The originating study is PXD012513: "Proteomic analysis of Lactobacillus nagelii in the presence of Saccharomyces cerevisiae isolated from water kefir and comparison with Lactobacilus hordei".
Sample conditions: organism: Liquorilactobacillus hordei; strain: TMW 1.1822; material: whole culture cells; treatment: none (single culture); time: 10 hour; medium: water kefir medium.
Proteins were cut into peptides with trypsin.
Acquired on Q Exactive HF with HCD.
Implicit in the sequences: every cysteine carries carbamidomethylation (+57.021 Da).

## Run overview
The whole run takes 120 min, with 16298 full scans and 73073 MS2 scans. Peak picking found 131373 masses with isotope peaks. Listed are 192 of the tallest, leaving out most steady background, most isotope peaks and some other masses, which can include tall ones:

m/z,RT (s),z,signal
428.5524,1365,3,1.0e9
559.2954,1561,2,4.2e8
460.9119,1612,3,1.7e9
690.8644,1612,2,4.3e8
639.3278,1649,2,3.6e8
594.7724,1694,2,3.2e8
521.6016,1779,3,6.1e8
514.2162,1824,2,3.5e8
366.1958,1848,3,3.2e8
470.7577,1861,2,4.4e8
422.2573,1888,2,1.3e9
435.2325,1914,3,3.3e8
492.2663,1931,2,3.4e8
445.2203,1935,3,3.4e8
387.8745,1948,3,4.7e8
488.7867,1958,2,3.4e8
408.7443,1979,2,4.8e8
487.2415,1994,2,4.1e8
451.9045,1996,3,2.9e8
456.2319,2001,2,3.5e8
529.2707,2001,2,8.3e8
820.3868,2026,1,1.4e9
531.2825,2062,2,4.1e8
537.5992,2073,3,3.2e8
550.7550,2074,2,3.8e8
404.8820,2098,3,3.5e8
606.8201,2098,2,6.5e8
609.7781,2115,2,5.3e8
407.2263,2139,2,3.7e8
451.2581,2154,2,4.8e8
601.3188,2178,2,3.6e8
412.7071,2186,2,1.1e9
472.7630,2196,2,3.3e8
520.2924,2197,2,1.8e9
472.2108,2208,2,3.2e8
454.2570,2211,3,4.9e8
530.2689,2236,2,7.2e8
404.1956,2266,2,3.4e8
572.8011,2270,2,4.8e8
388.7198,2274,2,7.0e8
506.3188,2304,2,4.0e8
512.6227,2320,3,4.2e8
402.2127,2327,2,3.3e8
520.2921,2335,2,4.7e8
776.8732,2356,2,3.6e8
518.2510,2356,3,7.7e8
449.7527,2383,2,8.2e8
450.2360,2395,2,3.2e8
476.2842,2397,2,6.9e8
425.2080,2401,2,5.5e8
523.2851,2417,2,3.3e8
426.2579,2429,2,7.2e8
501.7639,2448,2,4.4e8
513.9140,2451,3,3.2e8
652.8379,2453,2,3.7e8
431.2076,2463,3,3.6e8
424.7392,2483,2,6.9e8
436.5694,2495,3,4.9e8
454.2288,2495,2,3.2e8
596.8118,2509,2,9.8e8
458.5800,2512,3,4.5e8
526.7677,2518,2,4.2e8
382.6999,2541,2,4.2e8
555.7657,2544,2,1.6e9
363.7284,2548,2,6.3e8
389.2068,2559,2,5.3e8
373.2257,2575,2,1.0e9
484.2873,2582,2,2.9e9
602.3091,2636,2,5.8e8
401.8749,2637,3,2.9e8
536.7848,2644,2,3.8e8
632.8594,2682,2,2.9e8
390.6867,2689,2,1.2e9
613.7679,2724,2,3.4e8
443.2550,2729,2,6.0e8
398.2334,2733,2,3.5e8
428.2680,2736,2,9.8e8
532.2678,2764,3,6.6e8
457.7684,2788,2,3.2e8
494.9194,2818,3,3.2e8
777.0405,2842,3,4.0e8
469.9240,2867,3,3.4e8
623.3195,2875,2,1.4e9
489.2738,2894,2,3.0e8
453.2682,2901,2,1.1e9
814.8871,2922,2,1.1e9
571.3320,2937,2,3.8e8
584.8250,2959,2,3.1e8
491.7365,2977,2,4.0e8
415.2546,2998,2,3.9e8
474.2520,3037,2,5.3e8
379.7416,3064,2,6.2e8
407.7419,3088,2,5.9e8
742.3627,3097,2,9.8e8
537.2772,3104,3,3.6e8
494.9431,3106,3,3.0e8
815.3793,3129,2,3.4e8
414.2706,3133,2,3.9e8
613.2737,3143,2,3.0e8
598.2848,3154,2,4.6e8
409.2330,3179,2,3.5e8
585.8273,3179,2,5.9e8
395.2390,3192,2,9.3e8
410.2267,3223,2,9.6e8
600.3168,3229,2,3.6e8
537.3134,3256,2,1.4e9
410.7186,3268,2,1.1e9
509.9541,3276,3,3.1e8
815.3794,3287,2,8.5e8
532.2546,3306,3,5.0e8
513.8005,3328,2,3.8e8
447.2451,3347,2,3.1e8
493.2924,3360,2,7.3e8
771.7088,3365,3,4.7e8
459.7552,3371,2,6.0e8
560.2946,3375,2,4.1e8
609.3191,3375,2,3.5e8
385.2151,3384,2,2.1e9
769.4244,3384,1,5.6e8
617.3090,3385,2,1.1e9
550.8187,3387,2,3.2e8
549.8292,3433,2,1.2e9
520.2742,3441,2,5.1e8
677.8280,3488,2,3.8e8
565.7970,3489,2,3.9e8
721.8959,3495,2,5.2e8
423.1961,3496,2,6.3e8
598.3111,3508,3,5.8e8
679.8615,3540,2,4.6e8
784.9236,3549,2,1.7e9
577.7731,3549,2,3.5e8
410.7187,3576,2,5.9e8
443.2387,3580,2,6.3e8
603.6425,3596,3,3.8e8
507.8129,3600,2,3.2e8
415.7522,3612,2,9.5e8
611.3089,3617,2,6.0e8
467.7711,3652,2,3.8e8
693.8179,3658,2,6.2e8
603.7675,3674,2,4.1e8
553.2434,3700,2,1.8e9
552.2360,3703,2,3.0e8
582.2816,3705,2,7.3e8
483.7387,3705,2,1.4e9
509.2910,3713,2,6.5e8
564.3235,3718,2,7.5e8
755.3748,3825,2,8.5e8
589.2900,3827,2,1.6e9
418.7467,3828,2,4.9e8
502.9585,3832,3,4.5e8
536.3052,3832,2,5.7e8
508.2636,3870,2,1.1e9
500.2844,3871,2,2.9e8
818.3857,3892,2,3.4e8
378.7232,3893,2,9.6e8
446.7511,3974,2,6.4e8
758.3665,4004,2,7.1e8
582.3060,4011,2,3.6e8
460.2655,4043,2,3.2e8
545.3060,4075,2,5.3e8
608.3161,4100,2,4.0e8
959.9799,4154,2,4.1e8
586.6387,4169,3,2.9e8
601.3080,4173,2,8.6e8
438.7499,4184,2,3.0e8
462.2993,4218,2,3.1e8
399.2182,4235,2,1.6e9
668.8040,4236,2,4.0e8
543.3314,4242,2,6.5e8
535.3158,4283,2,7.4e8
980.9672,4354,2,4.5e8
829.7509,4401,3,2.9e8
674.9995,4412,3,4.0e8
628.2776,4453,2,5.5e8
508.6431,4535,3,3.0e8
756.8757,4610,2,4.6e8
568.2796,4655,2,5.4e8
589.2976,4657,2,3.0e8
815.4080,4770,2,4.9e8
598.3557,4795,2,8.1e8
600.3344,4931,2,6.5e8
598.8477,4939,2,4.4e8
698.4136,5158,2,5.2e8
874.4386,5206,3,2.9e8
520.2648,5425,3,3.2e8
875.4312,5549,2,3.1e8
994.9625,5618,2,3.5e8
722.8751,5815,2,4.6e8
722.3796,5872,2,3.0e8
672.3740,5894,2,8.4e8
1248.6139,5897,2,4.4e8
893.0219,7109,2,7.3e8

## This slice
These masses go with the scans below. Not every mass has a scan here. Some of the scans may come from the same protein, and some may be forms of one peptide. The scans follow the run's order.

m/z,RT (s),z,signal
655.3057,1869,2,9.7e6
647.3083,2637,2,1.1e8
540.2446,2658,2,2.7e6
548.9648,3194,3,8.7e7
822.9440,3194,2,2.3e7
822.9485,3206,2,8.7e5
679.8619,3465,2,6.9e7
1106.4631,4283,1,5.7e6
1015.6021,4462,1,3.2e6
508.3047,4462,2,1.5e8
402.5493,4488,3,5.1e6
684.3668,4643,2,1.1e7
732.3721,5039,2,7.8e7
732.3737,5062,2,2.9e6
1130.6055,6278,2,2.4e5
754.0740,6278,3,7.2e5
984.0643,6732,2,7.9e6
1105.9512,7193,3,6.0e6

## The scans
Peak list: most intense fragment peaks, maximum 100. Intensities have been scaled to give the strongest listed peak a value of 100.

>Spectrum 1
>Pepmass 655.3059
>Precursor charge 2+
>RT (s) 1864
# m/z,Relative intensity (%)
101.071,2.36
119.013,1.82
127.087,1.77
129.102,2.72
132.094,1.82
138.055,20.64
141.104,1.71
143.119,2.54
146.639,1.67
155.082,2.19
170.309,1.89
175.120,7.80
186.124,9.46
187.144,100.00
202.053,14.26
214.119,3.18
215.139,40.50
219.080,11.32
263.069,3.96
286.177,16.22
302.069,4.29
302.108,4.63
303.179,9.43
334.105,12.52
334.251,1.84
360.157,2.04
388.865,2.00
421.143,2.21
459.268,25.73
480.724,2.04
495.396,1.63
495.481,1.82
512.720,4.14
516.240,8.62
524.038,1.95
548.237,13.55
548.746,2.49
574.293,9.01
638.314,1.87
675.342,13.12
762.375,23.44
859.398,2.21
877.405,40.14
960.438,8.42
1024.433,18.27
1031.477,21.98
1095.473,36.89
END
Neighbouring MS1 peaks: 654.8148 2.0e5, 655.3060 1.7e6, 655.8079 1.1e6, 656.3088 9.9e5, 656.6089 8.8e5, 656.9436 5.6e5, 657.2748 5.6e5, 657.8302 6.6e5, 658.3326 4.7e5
Assignments: 175.120 is y1, 303.179 is y2, 459.268 is y4, 574.293 is y5, 675.342 is y6, 762.375 is y7, 877.405 is y8, 1024.433 is y9, 512.720 is y9^2, 1095.473 is y10, 215.139 is b2, 286.177 is b3, 548.237 is b5, 859.398 is y8-H2O, 960.438 is y9-CH4SO, 480.724 is y9-CH4SO^2, 1031.477 is y10-CH4SO, 187.144 is a2, 219.080 is internal AM[+15.9949], 263.069 is internal M[+15.9949]D, 334.105 is internal AM[+15.9949]D, 101.071 is Imm-Q
Possible peptides:
* TIAM[+15.9949]DSTDGVQR (99%)
Source protein: ATP synthase subunit beta (atpD, A0A3S6QPJ3, Liquorilactobacillus hordei)

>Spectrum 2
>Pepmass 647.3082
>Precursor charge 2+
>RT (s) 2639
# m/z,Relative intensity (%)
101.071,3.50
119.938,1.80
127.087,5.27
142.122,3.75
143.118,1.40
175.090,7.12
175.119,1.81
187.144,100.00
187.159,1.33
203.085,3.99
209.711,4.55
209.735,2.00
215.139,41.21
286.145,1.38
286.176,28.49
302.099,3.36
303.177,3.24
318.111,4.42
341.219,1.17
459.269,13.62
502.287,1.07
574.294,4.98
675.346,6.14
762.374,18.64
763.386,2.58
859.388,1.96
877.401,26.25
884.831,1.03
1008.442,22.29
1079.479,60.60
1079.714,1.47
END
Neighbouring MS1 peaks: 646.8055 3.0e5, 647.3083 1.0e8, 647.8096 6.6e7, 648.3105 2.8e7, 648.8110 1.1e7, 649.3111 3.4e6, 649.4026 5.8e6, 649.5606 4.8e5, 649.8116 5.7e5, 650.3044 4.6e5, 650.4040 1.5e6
Against scan 1, the neutral mass is about 16.00 Da lighter. Recurring here: scan 1's b3, y1, y2, y4, y5, y6, y7 and y8. Shifted by that mass: that scan's y9 to 1008.442, y10 to 1079.479.
Assignments: 175.119 is y1, 303.177 is y2, 459.269 is y4, 574.294 is y5, 675.346 is y6, 762.374 is y7, 877.401 is y8, 1008.442 is y9, 1079.479 is y10, 215.139 is b2, 286.176 is b3, 859.388 is y8-H2O, 187.144 is a2, 175.090 is internal AM-CO, 203.085 is internal AM, 318.111 is internal AMD, 101.071 is Imm-Q
Possible peptides:
* TIAMDSTDGVQR (99%)
Source protein: ATP synthase subunit beta (atpD, A0A3S6QPJ3, Liquorilactobacillus hordei)

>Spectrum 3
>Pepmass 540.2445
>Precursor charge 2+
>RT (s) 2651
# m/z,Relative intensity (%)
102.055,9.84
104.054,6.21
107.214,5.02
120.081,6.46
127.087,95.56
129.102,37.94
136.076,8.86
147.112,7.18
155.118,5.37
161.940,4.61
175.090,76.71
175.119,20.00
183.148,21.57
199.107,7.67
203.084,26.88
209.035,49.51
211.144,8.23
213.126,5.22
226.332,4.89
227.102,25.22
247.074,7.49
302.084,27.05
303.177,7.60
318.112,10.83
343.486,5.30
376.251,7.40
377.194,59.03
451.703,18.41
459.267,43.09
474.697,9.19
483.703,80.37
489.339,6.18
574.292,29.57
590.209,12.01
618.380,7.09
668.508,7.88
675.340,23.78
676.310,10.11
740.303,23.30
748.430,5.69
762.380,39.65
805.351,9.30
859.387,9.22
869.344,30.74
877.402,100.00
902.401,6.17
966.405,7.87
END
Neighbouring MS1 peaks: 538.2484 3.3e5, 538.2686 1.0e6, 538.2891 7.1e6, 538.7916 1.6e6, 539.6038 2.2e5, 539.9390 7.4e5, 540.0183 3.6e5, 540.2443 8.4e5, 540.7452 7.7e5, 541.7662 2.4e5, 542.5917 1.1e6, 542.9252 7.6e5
Compared with scan 2, the neutral mass is about 214.13 Da lighter. Recurring here: that scan's y1, y2, y4, y5, y6, y7 and y8.
Assignments: 175.119 is y1, 303.177 is y2, 459.267 is y4, 574.292 is y5, 675.340 is y6, 762.380 is y7, 877.402 is y8, 203.084 is b2, 318.112 is b3, 859.387 is y8-H2O, 175.090 is a2, 104.054 is Imm-M
Possible peptides:
* AMDSTDGVQR (99%)
Source protein: ATP synthase subunit beta (atpD, A0A3S6QPJ3, Liquorilactobacillus hordei)

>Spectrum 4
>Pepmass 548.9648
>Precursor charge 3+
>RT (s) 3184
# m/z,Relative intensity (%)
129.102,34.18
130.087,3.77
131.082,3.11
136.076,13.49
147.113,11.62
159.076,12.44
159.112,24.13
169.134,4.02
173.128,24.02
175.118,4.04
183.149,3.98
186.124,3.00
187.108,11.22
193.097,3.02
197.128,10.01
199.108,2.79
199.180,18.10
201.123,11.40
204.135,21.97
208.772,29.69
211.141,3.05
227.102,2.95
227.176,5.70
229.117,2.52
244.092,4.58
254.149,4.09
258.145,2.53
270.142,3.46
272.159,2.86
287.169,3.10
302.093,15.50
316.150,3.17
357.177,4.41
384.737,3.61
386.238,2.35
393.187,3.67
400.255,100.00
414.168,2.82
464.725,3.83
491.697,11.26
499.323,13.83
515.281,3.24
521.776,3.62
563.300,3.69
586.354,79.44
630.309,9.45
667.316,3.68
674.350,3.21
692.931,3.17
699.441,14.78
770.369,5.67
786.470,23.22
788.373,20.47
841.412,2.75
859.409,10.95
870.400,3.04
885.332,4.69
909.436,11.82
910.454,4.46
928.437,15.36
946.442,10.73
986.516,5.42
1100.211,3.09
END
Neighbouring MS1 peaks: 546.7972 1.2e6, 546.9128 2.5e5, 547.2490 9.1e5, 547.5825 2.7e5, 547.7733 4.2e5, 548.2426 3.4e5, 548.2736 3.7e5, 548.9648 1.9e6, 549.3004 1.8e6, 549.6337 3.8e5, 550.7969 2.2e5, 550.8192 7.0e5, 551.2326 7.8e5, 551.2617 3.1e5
Assignments: 147.113 is y1, 204.135 is y2, 400.255 is y4, 499.323 is y5, 586.354 is y6, 699.441 is y7, 786.470 is y8, 159.076 is b2, 287.169 is b3, 386.238 is b4, 515.281 is b5, 258.145 is b5^2, 630.309 is b6, 788.373 is b8, 859.409 is b9, 946.442 is b10, 129.102 is y1-H2O, 130.087 is y1-NH3, 186.124 is y2-H2O, 187.108 is y2-NH3, 384.737 is y8-H2O^2, 270.142 is b3-NH3, 357.177 is b7-H2O^2, 770.369 is b8-H2O, 841.412 is b9-H2O, 928.437 is b10-H2O, 464.725 is b10-H2O^2, 131.082 is a2, 169.134 is internal VP-CO, 173.128 is internal SI-CO, 197.128 is internal VP, 201.123 is internal SI, 229.117 is internal VE, 254.149 is internal PVG, 272.159 is internal ASI
Possible peptides:
* SAKVEDTGASISVPVGK (99%)
Source protein: ATP synthase subunit beta (atpD, A0A3S6QPJ3, Liquorilactobacillus hordei)

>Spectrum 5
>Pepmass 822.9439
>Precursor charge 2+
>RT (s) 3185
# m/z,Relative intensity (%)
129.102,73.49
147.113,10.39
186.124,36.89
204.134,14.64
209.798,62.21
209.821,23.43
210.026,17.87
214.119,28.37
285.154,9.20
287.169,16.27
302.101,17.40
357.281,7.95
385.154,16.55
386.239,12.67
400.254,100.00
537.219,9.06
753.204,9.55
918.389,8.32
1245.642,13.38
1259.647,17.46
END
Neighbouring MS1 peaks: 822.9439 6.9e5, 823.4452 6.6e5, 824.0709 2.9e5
Same neutral mass as scan 4, at another charge and at about the same time. Recurring here: scan 4's b3, b4, y1, y2 and y4.
Assignments: 147.113 is y1, 204.134 is y2, 400.254 is y4, 1259.647 is y13, 287.169 is b3, 386.239 is b4, 129.102 is y1-H2O, 186.124 is y2-H2O
Possible peptides:
* SAKVEDTGASISVPVGK (90%)
Source protein: ATP synthase subunit beta (atpD, A0A3S6QPJ3, Liquorilactobacillus hordei)

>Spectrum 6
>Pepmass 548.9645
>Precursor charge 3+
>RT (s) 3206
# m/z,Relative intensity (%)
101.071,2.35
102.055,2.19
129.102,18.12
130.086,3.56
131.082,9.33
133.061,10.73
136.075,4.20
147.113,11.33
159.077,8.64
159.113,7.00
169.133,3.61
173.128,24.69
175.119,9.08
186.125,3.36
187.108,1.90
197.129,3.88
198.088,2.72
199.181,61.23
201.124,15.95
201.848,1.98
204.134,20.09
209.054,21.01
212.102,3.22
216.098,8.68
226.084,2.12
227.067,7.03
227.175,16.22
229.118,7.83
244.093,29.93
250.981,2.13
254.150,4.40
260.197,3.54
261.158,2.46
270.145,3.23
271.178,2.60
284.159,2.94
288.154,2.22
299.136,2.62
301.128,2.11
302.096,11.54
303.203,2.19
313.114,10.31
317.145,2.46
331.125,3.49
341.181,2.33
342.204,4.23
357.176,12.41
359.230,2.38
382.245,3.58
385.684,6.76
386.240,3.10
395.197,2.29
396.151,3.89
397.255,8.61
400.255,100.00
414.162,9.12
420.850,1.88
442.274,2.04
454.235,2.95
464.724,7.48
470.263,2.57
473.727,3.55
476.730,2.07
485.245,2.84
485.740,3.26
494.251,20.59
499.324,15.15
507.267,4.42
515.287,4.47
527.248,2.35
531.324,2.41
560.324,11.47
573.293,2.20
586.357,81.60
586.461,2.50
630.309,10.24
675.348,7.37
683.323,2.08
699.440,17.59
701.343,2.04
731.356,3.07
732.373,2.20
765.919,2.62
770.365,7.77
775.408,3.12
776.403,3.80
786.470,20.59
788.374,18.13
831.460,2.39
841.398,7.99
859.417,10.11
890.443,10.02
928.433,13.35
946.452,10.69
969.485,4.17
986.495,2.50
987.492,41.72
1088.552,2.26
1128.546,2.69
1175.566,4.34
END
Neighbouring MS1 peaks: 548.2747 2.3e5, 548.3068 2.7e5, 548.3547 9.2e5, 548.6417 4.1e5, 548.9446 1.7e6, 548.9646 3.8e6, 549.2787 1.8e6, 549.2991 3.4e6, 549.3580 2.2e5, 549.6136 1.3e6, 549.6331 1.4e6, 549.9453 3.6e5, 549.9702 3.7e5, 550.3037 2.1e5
Same precursor as scan 4 and at about the same time. Recurring here: scan 4's b10, y1, y2, y4, y5, y6, y7 and y8.
Assignments: 147.113 is y1, 204.134 is y2, 303.203 is y3, 400.255 is y4, 499.324 is y5, 586.357 is y6, 699.440 is y7, 786.470 is y8, 159.077 is b2, 386.240 is b4, 515.287 is b5, 630.309 is b6, 731.356 is b7, 788.374 is b8, 859.417 is b9, 946.452 is b10, 473.727 is b10^2, 129.102 is y1-H2O, 130.086 is y1-NH3, 186.125 is y2-H2O, 187.108 is y2-NH3, 382.245 is y4-H2O, 270.145 is b3-NH3, 357.176 is b7-H2O^2, 770.365 is b8-H2O, 385.684 is b8-H2O^2, 841.398 is b9-H2O, 928.433 is b10-H2O, 464.724 is b10-H2O^2, 1128.546 is b12-H2O, 131.082 is a2, 169.133 is internal VP-CO, 173.128 is internal SI-CO, 197.129 is internal VP, 198.088 is internal GAS-H2O, 201.124 is internal SI, 216.098 is internal GAS, 229.118 is internal VE, 254.150 is internal PVG, 284.159 is internal SVP, 288.154 is internal SIS, 317.145 is internal TGAS, 102.055 is Imm-E
Possible peptides:
* SAKVEDTGASISVPVGK (99%)
Source protein: ATP synthase subunit beta (atpD, A0A3S6QPJ3, Liquorilactobacillus hordei)

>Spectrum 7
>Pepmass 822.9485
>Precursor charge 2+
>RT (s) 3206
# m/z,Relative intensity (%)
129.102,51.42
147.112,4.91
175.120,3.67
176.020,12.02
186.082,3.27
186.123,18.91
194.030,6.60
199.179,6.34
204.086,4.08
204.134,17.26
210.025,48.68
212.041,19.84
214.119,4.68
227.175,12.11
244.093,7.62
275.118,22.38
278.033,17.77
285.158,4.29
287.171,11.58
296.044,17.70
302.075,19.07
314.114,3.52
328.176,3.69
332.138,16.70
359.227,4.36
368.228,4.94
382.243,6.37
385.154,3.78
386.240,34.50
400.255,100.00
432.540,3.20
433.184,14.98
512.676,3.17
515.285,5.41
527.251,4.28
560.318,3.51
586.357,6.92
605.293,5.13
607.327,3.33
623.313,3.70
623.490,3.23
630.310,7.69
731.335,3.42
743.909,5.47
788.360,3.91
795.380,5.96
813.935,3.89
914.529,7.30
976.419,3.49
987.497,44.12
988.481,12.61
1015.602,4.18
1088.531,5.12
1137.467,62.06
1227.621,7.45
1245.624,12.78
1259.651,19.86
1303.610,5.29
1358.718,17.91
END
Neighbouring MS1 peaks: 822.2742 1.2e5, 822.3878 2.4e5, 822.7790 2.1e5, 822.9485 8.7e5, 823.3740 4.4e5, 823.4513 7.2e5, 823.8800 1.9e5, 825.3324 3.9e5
Same precursor as scan 5 and at about the same time. Shared peaks include scan 5's b3, b4, y1, y2, y4 and y13.
Assignments: 147.112 is y1, 204.134 is y2, 400.255 is y4, 586.357 is y6, 914.529 is y10, 1259.651 is y13, 1358.718 is y14, 743.909 is y15^2, 287.171 is b3, 386.240 is b4, 515.285 is b5, 630.310 is b6, 1245.624 is b13, 623.313 is b13^2, 129.102 is y1-H2O, 186.123 is y2-H2O, 382.243 is y4-H2O, 368.228 is b4-H2O, 1227.621 is b13-H2O, 813.935 is precursor-H2O^2
Possible peptides:
* SAKVEDTGASISVPVGK (90%)
Source protein: ATP synthase subunit beta (atpD, A0A3S6QPJ3, Liquorilactobacillus hordei)

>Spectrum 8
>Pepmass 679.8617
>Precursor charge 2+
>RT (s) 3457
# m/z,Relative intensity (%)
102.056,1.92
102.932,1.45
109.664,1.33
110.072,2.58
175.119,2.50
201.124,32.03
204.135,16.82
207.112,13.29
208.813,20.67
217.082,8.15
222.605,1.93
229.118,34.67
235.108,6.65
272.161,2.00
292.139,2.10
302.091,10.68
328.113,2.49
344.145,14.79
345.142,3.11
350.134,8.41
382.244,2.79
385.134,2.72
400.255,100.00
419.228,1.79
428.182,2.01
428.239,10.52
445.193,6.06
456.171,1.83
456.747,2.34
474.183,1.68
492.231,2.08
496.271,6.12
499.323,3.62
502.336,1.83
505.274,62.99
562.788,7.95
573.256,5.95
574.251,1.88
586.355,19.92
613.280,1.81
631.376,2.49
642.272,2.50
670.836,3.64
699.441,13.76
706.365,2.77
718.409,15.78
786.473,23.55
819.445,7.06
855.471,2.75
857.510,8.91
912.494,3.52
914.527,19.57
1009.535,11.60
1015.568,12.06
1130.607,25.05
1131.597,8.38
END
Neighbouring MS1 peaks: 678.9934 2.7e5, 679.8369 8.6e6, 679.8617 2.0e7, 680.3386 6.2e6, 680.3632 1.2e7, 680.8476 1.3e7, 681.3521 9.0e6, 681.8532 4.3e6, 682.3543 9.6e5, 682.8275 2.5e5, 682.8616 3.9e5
Relative to scan 6, this peptide measures about 286.16 Da lighter. Shared peaks include scan 6's y2, y4, y5, y6, y7 and y8. Moved by the same mass: that scan's b5 to 229.118 (b2 here), b6 to 344.145 (b3 here), b7 to 445.193 (b4 here), b9 to 573.256 (b6 here).
Assignments: 204.135 is y2, 400.255 is y4, 499.323 is y5, 586.355 is y6, 699.441 is y7, 786.473 is y8, 857.510 is y9, 914.527 is y10, 1130.607 is y12, 229.118 is b2, 344.145 is b3, 445.193 is b4, 573.256 is b6, 382.244 is y4-H2O, 642.272 is b7-H2O, 201.124 is a2, 217.082 is internal DT, 272.161 is internal ASI, 345.142 is internal DTGA, 102.056 is Imm-E
Possible peptides:
* VEDTGASISVPVGK (99%)
Source protein: ATP synthase subunit beta (atpD, A0A3S6QPJ3, Liquorilactobacillus hordei)

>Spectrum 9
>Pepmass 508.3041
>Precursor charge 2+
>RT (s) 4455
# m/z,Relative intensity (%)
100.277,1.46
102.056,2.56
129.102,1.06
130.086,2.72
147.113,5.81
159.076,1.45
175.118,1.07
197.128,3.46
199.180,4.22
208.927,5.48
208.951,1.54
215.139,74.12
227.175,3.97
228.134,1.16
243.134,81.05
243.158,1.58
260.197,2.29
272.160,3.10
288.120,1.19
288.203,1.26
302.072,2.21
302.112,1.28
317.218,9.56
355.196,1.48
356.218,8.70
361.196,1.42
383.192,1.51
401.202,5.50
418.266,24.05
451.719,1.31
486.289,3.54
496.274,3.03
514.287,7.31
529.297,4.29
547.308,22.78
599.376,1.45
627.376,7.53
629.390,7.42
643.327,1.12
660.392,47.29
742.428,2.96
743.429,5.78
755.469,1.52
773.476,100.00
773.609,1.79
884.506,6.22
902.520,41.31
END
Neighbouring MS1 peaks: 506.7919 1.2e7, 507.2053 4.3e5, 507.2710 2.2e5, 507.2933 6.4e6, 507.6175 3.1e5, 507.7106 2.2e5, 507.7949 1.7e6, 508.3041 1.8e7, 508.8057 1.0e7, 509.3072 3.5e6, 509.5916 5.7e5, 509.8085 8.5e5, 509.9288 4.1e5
Assignments: 147.113 is y1, 260.197 is y2, 317.218 is y3, 418.266 is y4, 547.308 is y5, 660.392 is y6, 773.476 is y7, 902.520 is y8, 243.134 is b2, 356.218 is b3, 129.102 is y1-H2O, 130.086 is y1-NH3, 529.297 is y5-H2O, 755.469 is y7-H2O, 884.506 is y8-H2O, 215.139 is a2, 159.076 is internal TG, 199.180 is internal IL-CO, 227.175 is internal IL, 272.160 is internal TGI, 288.120 is internal ETG, 401.202 is internal LETG, 102.056 is Imm-E
Possible peptides:
* IEILETGIK (99%)
Source protein: ATP synthase subunit beta (atpD, A0A3S6QPJ3, Liquorilactobacillus hordei)

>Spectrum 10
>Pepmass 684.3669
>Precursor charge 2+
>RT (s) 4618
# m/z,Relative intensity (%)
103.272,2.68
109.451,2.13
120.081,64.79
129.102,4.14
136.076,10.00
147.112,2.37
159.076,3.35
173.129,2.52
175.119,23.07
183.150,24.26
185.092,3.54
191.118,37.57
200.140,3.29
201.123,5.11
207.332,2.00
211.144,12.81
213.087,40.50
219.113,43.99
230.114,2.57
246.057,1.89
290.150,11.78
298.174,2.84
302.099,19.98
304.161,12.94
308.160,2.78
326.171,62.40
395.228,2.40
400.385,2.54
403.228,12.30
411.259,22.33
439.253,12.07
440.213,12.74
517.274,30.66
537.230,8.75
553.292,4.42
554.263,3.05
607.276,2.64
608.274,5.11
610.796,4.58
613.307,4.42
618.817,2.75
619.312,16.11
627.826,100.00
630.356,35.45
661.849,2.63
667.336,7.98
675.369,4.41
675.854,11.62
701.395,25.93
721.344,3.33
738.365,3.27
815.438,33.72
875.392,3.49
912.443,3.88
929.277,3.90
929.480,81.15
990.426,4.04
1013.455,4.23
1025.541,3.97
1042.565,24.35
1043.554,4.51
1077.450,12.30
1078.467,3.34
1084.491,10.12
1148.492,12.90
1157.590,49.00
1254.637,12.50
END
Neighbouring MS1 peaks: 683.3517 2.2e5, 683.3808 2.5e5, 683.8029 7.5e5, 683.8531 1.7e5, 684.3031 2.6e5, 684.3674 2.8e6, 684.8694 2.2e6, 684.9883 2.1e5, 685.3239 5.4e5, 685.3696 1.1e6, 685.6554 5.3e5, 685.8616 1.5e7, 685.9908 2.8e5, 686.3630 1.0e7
Assignments: 175.119 is y1, 304.161 is y2, 403.228 is y3, 517.274 is y4, 630.356 is y5, 701.395 is y6, 815.438 is y7, 929.480 is y8, 1042.565 is y9, 1157.590 is y10, 1254.637 is y11, 627.826 is y11^2, 211.144 is b2, 326.171 is b3, 439.253 is b4, 553.292 is b5, 667.336 is b6, 912.443 is y8-NH3, 1025.541 is y9-NH3, 618.817 is y11-H2O^2, 619.312 is y11-NH3^2, 308.160 is b3-H2O, 721.344 is b7-NH3, 183.150 is a2, 298.174 is a3, 411.259 is a4, 675.369 is precursor-H2O^2, 675.854 is precursor-NH3^2, 185.092 is internal PD-CO, 213.087 is internal PD, 440.213 is internal PDIN
Possible peptides:
* LPDINNALNVER (99%)
Source protein: ATP synthase subunit beta (atpD, A0A3S6QPJ3, Liquorilactobacillus hordei)

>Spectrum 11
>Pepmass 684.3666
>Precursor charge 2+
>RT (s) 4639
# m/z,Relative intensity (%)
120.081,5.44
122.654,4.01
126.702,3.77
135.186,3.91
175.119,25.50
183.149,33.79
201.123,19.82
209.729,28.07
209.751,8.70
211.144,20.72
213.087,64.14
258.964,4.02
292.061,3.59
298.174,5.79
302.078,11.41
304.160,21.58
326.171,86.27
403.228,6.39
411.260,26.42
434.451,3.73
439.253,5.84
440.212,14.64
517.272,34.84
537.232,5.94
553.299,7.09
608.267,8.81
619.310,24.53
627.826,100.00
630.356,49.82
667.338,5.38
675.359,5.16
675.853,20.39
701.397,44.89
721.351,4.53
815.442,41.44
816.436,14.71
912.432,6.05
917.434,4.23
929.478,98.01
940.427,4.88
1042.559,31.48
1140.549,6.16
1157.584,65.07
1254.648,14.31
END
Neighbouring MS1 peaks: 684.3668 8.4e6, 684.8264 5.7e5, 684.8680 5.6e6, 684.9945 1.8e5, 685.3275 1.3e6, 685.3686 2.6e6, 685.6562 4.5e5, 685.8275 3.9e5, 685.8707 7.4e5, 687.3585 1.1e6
The same precursor as scan 10 and at about the same time. The peaks in common include that scan's y5, y6, y7, y8, y9, y10, y11 and y11^2.
Assignments: 175.119 is y1, 304.160 is y2, 403.228 is y3, 517.272 is y4, 630.356 is y5, 701.397 is y6, 815.442 is y7, 929.478 is y8, 1042.559 is y9, 1157.584 is y10, 1254.648 is y11, 627.826 is y11^2, 211.144 is b2, 326.171 is b3, 439.253 is b4, 553.299 is b5, 667.338 is b6, 1140.549 is y10-NH3, 619.310 is y11-NH3^2, 721.351 is b7-NH3, 183.149 is a2, 298.174 is a3, 411.260 is a4, 675.359 is precursor-H2O^2, 675.853 is precursor-NH3^2, 213.087 is internal PD, 440.212 is internal PDIN
Possible peptides:
* LPDINNALNVER (99%)
Source protein: ATP synthase subunit beta (atpD, A0A3S6QPJ3, Liquorilactobacillus hordei)

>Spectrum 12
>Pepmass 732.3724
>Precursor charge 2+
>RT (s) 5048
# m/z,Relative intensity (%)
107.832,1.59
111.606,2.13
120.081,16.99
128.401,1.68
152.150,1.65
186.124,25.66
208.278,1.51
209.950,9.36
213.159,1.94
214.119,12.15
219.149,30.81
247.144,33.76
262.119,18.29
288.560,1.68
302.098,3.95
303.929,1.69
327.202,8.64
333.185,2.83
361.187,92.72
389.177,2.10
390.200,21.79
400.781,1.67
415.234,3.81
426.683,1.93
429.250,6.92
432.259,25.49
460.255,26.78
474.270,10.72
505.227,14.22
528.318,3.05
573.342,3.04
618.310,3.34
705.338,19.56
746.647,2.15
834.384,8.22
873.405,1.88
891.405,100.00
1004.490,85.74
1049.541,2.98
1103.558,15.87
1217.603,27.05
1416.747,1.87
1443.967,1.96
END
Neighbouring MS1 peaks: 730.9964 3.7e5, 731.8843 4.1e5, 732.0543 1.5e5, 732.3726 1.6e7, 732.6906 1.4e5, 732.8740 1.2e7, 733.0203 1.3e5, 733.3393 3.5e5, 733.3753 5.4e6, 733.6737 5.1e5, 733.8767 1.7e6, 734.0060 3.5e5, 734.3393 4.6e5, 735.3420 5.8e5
Assignments: 390.200 is y4, 505.227 is y5, 618.310 is y6, 705.338 is y7, 834.384 is y8, 891.405 is y9, 1004.490 is y10, 1103.558 is y11, 1217.603 is y12, 247.144 is b2, 361.187 is b3, 460.255 is b4, 573.342 is b5, 219.149 is a2, 432.259 is a4, 186.124 is internal NV-CO, 213.159 is internal VL, 214.119 is internal NV, 262.119 is internal FN, 327.202 is internal NVL, 474.270 is internal FNVL, 120.081 is Imm-F
Possible peptides:
* VFNVLGESIDGGEK (99%)
Source protein: ATP synthase subunit beta (atpD, A0A3S6QPJ3, Liquorilactobacillus hordei)

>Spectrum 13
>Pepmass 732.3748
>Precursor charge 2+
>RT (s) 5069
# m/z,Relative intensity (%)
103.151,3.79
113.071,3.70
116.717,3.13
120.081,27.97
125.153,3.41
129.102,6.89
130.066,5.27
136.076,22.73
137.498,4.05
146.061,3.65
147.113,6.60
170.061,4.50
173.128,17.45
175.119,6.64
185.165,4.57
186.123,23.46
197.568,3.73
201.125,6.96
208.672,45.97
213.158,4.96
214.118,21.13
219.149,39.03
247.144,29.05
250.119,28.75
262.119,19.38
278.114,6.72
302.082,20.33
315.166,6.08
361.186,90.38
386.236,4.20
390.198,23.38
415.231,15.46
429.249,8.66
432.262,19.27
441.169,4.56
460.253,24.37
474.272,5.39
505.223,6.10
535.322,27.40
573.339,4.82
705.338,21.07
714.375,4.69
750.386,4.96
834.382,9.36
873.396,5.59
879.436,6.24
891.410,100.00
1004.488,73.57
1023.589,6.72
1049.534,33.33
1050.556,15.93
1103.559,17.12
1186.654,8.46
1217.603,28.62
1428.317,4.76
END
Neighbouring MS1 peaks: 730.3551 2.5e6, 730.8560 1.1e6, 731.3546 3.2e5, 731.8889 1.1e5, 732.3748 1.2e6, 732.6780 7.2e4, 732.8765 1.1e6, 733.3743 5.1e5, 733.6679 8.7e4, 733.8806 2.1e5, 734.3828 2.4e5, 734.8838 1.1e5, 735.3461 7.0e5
The same precursor as scan 12 and at about the same time. Shared peaks include that scan's y4, y5, y7, y8, y9, y10, y11 and y12.
Assignments: 147.113 is y1, 390.198 is y4, 505.223 is y5, 705.338 is y7, 834.382 is y8, 891.410 is y9, 1004.488 is y10, 1103.559 is y11, 1217.603 is y12, 247.144 is b2, 361.186 is b3, 460.253 is b4, 573.339 is b5, 129.102 is y1-H2O, 315.166 is y3-H2O, 873.396 is y9-H2O, 219.149 is a2, 432.262 is a4, 173.128 is internal SI-CO, 185.165 is internal VL-CO, 186.123 is internal NV-CO, 201.125 is internal SI, 213.158 is internal VL, 214.118 is internal NV, 262.119 is internal FN, 474.272 is internal FNVL, 120.081 is Imm-F
Possible peptides:
* VFNVLGESIDGGEK (99%)
Source protein: ATP synthase subunit beta (atpD, A0A3S6QPJ3, Liquorilactobacillus hordei)

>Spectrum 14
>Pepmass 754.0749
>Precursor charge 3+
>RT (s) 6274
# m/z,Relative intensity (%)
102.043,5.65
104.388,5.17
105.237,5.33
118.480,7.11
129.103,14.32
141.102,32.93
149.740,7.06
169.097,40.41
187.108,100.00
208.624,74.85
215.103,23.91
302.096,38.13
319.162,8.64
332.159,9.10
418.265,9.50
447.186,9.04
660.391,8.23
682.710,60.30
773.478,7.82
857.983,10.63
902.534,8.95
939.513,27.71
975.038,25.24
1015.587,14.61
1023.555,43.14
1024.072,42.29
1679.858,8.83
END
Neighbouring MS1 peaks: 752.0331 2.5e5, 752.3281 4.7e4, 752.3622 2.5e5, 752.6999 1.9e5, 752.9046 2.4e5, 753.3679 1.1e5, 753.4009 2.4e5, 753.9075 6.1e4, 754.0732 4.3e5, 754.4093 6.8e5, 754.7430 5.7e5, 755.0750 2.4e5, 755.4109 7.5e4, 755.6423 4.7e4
Compared with scan 9, the neutral mass is about 1244.61 Da heavier. The peaks in common include scan 9's y4, y6 and y7.
Assignments: 418.265 is y4, 660.391 is y6, 773.478 is y7, 1015.587 is y9, 857.983 is y15^2, 939.513 is y16^2, 975.038 is y17^2, 1023.555 is y18^2, 682.710 is y18^3, 215.103 is b2, 129.103 is y1-H2O, 187.108 is a2, 141.102 is internal PA-CO, 169.097 is internal PA, 332.159 is internal PAY, 447.186 is internal PAYD
Possible peptides:
* DVPAYDQLNTKIEILETGIK (90%)
Source protein: ATP synthase subunit beta (atpD, A0A3S6QPJ3, Liquorilactobacillus hordei)

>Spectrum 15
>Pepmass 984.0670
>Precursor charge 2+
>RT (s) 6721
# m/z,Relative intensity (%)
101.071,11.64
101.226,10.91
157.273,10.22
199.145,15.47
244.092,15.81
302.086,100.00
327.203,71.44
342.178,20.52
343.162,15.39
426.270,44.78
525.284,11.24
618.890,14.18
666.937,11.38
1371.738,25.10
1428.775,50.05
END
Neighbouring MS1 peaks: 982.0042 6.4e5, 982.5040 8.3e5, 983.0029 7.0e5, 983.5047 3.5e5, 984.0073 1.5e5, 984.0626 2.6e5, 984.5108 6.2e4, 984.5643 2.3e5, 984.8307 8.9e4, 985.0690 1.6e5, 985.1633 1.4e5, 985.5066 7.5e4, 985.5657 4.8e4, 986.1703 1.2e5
Assignments: 1371.738 is y12, 1428.775 is y13, 199.145 is b2, 327.203 is b3, 426.270 is b4, 343.162 is internal DVQ, 101.071 is Imm-Q
Possible peptides:
* VVQVIGPVIDVQFPLSEK (90%)
Source protein: ATP synthase subunit beta (atpD, A0A3S6QPJ3, Liquorilactobacillus hordei)

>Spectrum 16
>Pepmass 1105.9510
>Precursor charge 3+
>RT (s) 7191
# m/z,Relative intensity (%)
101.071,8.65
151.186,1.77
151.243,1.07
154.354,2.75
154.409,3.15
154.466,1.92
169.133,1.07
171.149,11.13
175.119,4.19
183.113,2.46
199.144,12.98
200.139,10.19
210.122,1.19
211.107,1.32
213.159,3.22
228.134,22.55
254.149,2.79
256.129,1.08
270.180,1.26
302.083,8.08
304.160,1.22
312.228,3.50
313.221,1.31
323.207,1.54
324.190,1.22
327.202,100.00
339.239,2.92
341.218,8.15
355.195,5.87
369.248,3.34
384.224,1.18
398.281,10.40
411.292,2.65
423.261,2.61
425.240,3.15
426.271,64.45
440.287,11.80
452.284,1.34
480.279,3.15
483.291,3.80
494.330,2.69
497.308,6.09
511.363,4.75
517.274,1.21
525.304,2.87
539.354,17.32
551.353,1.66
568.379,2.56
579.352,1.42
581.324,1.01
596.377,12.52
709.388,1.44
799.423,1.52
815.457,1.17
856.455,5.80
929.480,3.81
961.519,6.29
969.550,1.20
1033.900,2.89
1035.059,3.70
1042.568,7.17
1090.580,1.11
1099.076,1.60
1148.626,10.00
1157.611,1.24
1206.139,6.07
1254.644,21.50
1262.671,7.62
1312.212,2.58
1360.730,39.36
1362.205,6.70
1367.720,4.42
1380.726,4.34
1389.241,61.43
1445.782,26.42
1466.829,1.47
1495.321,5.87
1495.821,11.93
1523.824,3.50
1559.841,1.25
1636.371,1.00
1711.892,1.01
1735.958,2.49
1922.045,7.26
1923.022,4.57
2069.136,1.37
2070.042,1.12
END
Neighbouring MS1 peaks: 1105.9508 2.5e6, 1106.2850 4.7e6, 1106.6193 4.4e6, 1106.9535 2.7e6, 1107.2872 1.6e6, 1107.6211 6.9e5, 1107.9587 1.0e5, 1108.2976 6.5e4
Compared with scan 15, this peptide measures about 1348.71 Da heavier. The peaks in common include that scan's b2, b3 and b4.
Assignments: 175.119 is y1, 304.160 is y2, 517.274 is y4, 929.480 is y8, 1042.568 is y9, 1157.611 is y10, 1254.644 is y11, 1367.720 is y12, 1495.821 is y13, 1711.892 is y15, 856.455 is y15^2, 1922.045 is y17, 961.519 is y17^2, 2069.136 is y18, 1035.059 is y18^2, 1099.076 is y19^2, 1148.626 is y20^2, 1206.139 is y21^2, 1262.671 is y22^2, 1312.212 is y23^2, 1360.730 is y24^2, 1389.241 is y25^2, 1445.782 is y26^2, 1495.321 is y27^2, 199.144 is b2, 327.202 is b3, 426.271 is b4, 539.354 is b5, 596.377 is b6, 1090.580 is y19-NH3^2, 1380.726 is y25-NH3^2, 579.352 is b6-NH3, 171.149 is a2, 511.363 is a5, 568.379 is a6, 200.139 is internal VQ-CO, 213.159 is internal VI, 228.134 is internal VQ, 254.149 is internal GPV, 270.180 is internal VIG, 339.239 is internal KLP, 341.218 is internal QVI, 425.240 is internal PVID, 440.287 is internal VQVI, 101.071 is Imm-Q
Possible peptides:
* VVQVIGPVIDVQFPLSEKLPDINNALNVER (99%)
Source protein: ATP synthase subunit beta (atpD, A0A3S6QPJ3, Liquorilactobacillus hordei)

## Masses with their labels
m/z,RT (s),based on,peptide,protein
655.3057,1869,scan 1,TIAM[+15.9949]DSTDGVQR,atpD
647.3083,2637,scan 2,TIAMDSTDGVQR,atpD
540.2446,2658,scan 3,AMDSTDGVQR,atpD
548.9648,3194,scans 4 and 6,SAKVEDTGASISVPVGK,atpD
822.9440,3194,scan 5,SAKVEDTGASISVPVGK,atpD
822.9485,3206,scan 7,SAKVEDTGASISVPVGK,atpD
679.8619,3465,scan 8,VEDTGASISVPVGK,atpD
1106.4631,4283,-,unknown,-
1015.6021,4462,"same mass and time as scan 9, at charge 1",IEILETGIK,atpD
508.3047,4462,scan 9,IEILETGIK,atpD
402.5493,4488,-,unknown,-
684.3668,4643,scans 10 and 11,LPDINNALNVER,atpD
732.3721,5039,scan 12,VFNVLGESIDGGEK,atpD
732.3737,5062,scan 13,VFNVLGESIDGGEK,atpD
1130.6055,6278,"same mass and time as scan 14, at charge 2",DVPAYDQLNTKIEILETGIK,atpD
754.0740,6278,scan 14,DVPAYDQLNTKIEILETGIK,atpD
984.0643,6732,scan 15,VVQVIGPVIDVQFPLSEK,atpD
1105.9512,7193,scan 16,VVQVIGPVIDVQFPLSEKLPDINNALNVER,atpD

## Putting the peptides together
- Scans 1, 2, 3, 4, 5, 6, 7, 8, 9, 10, 11, 12, 13, 14, 15 and 16: 10 peptides of ATP synthase subunit beta (atpD, A0A3S6QPJ3, Liquorilactobacillus hordei). These scans cover residues 6-35, 56-84, 90-103 and 116-135 of its 467 residues.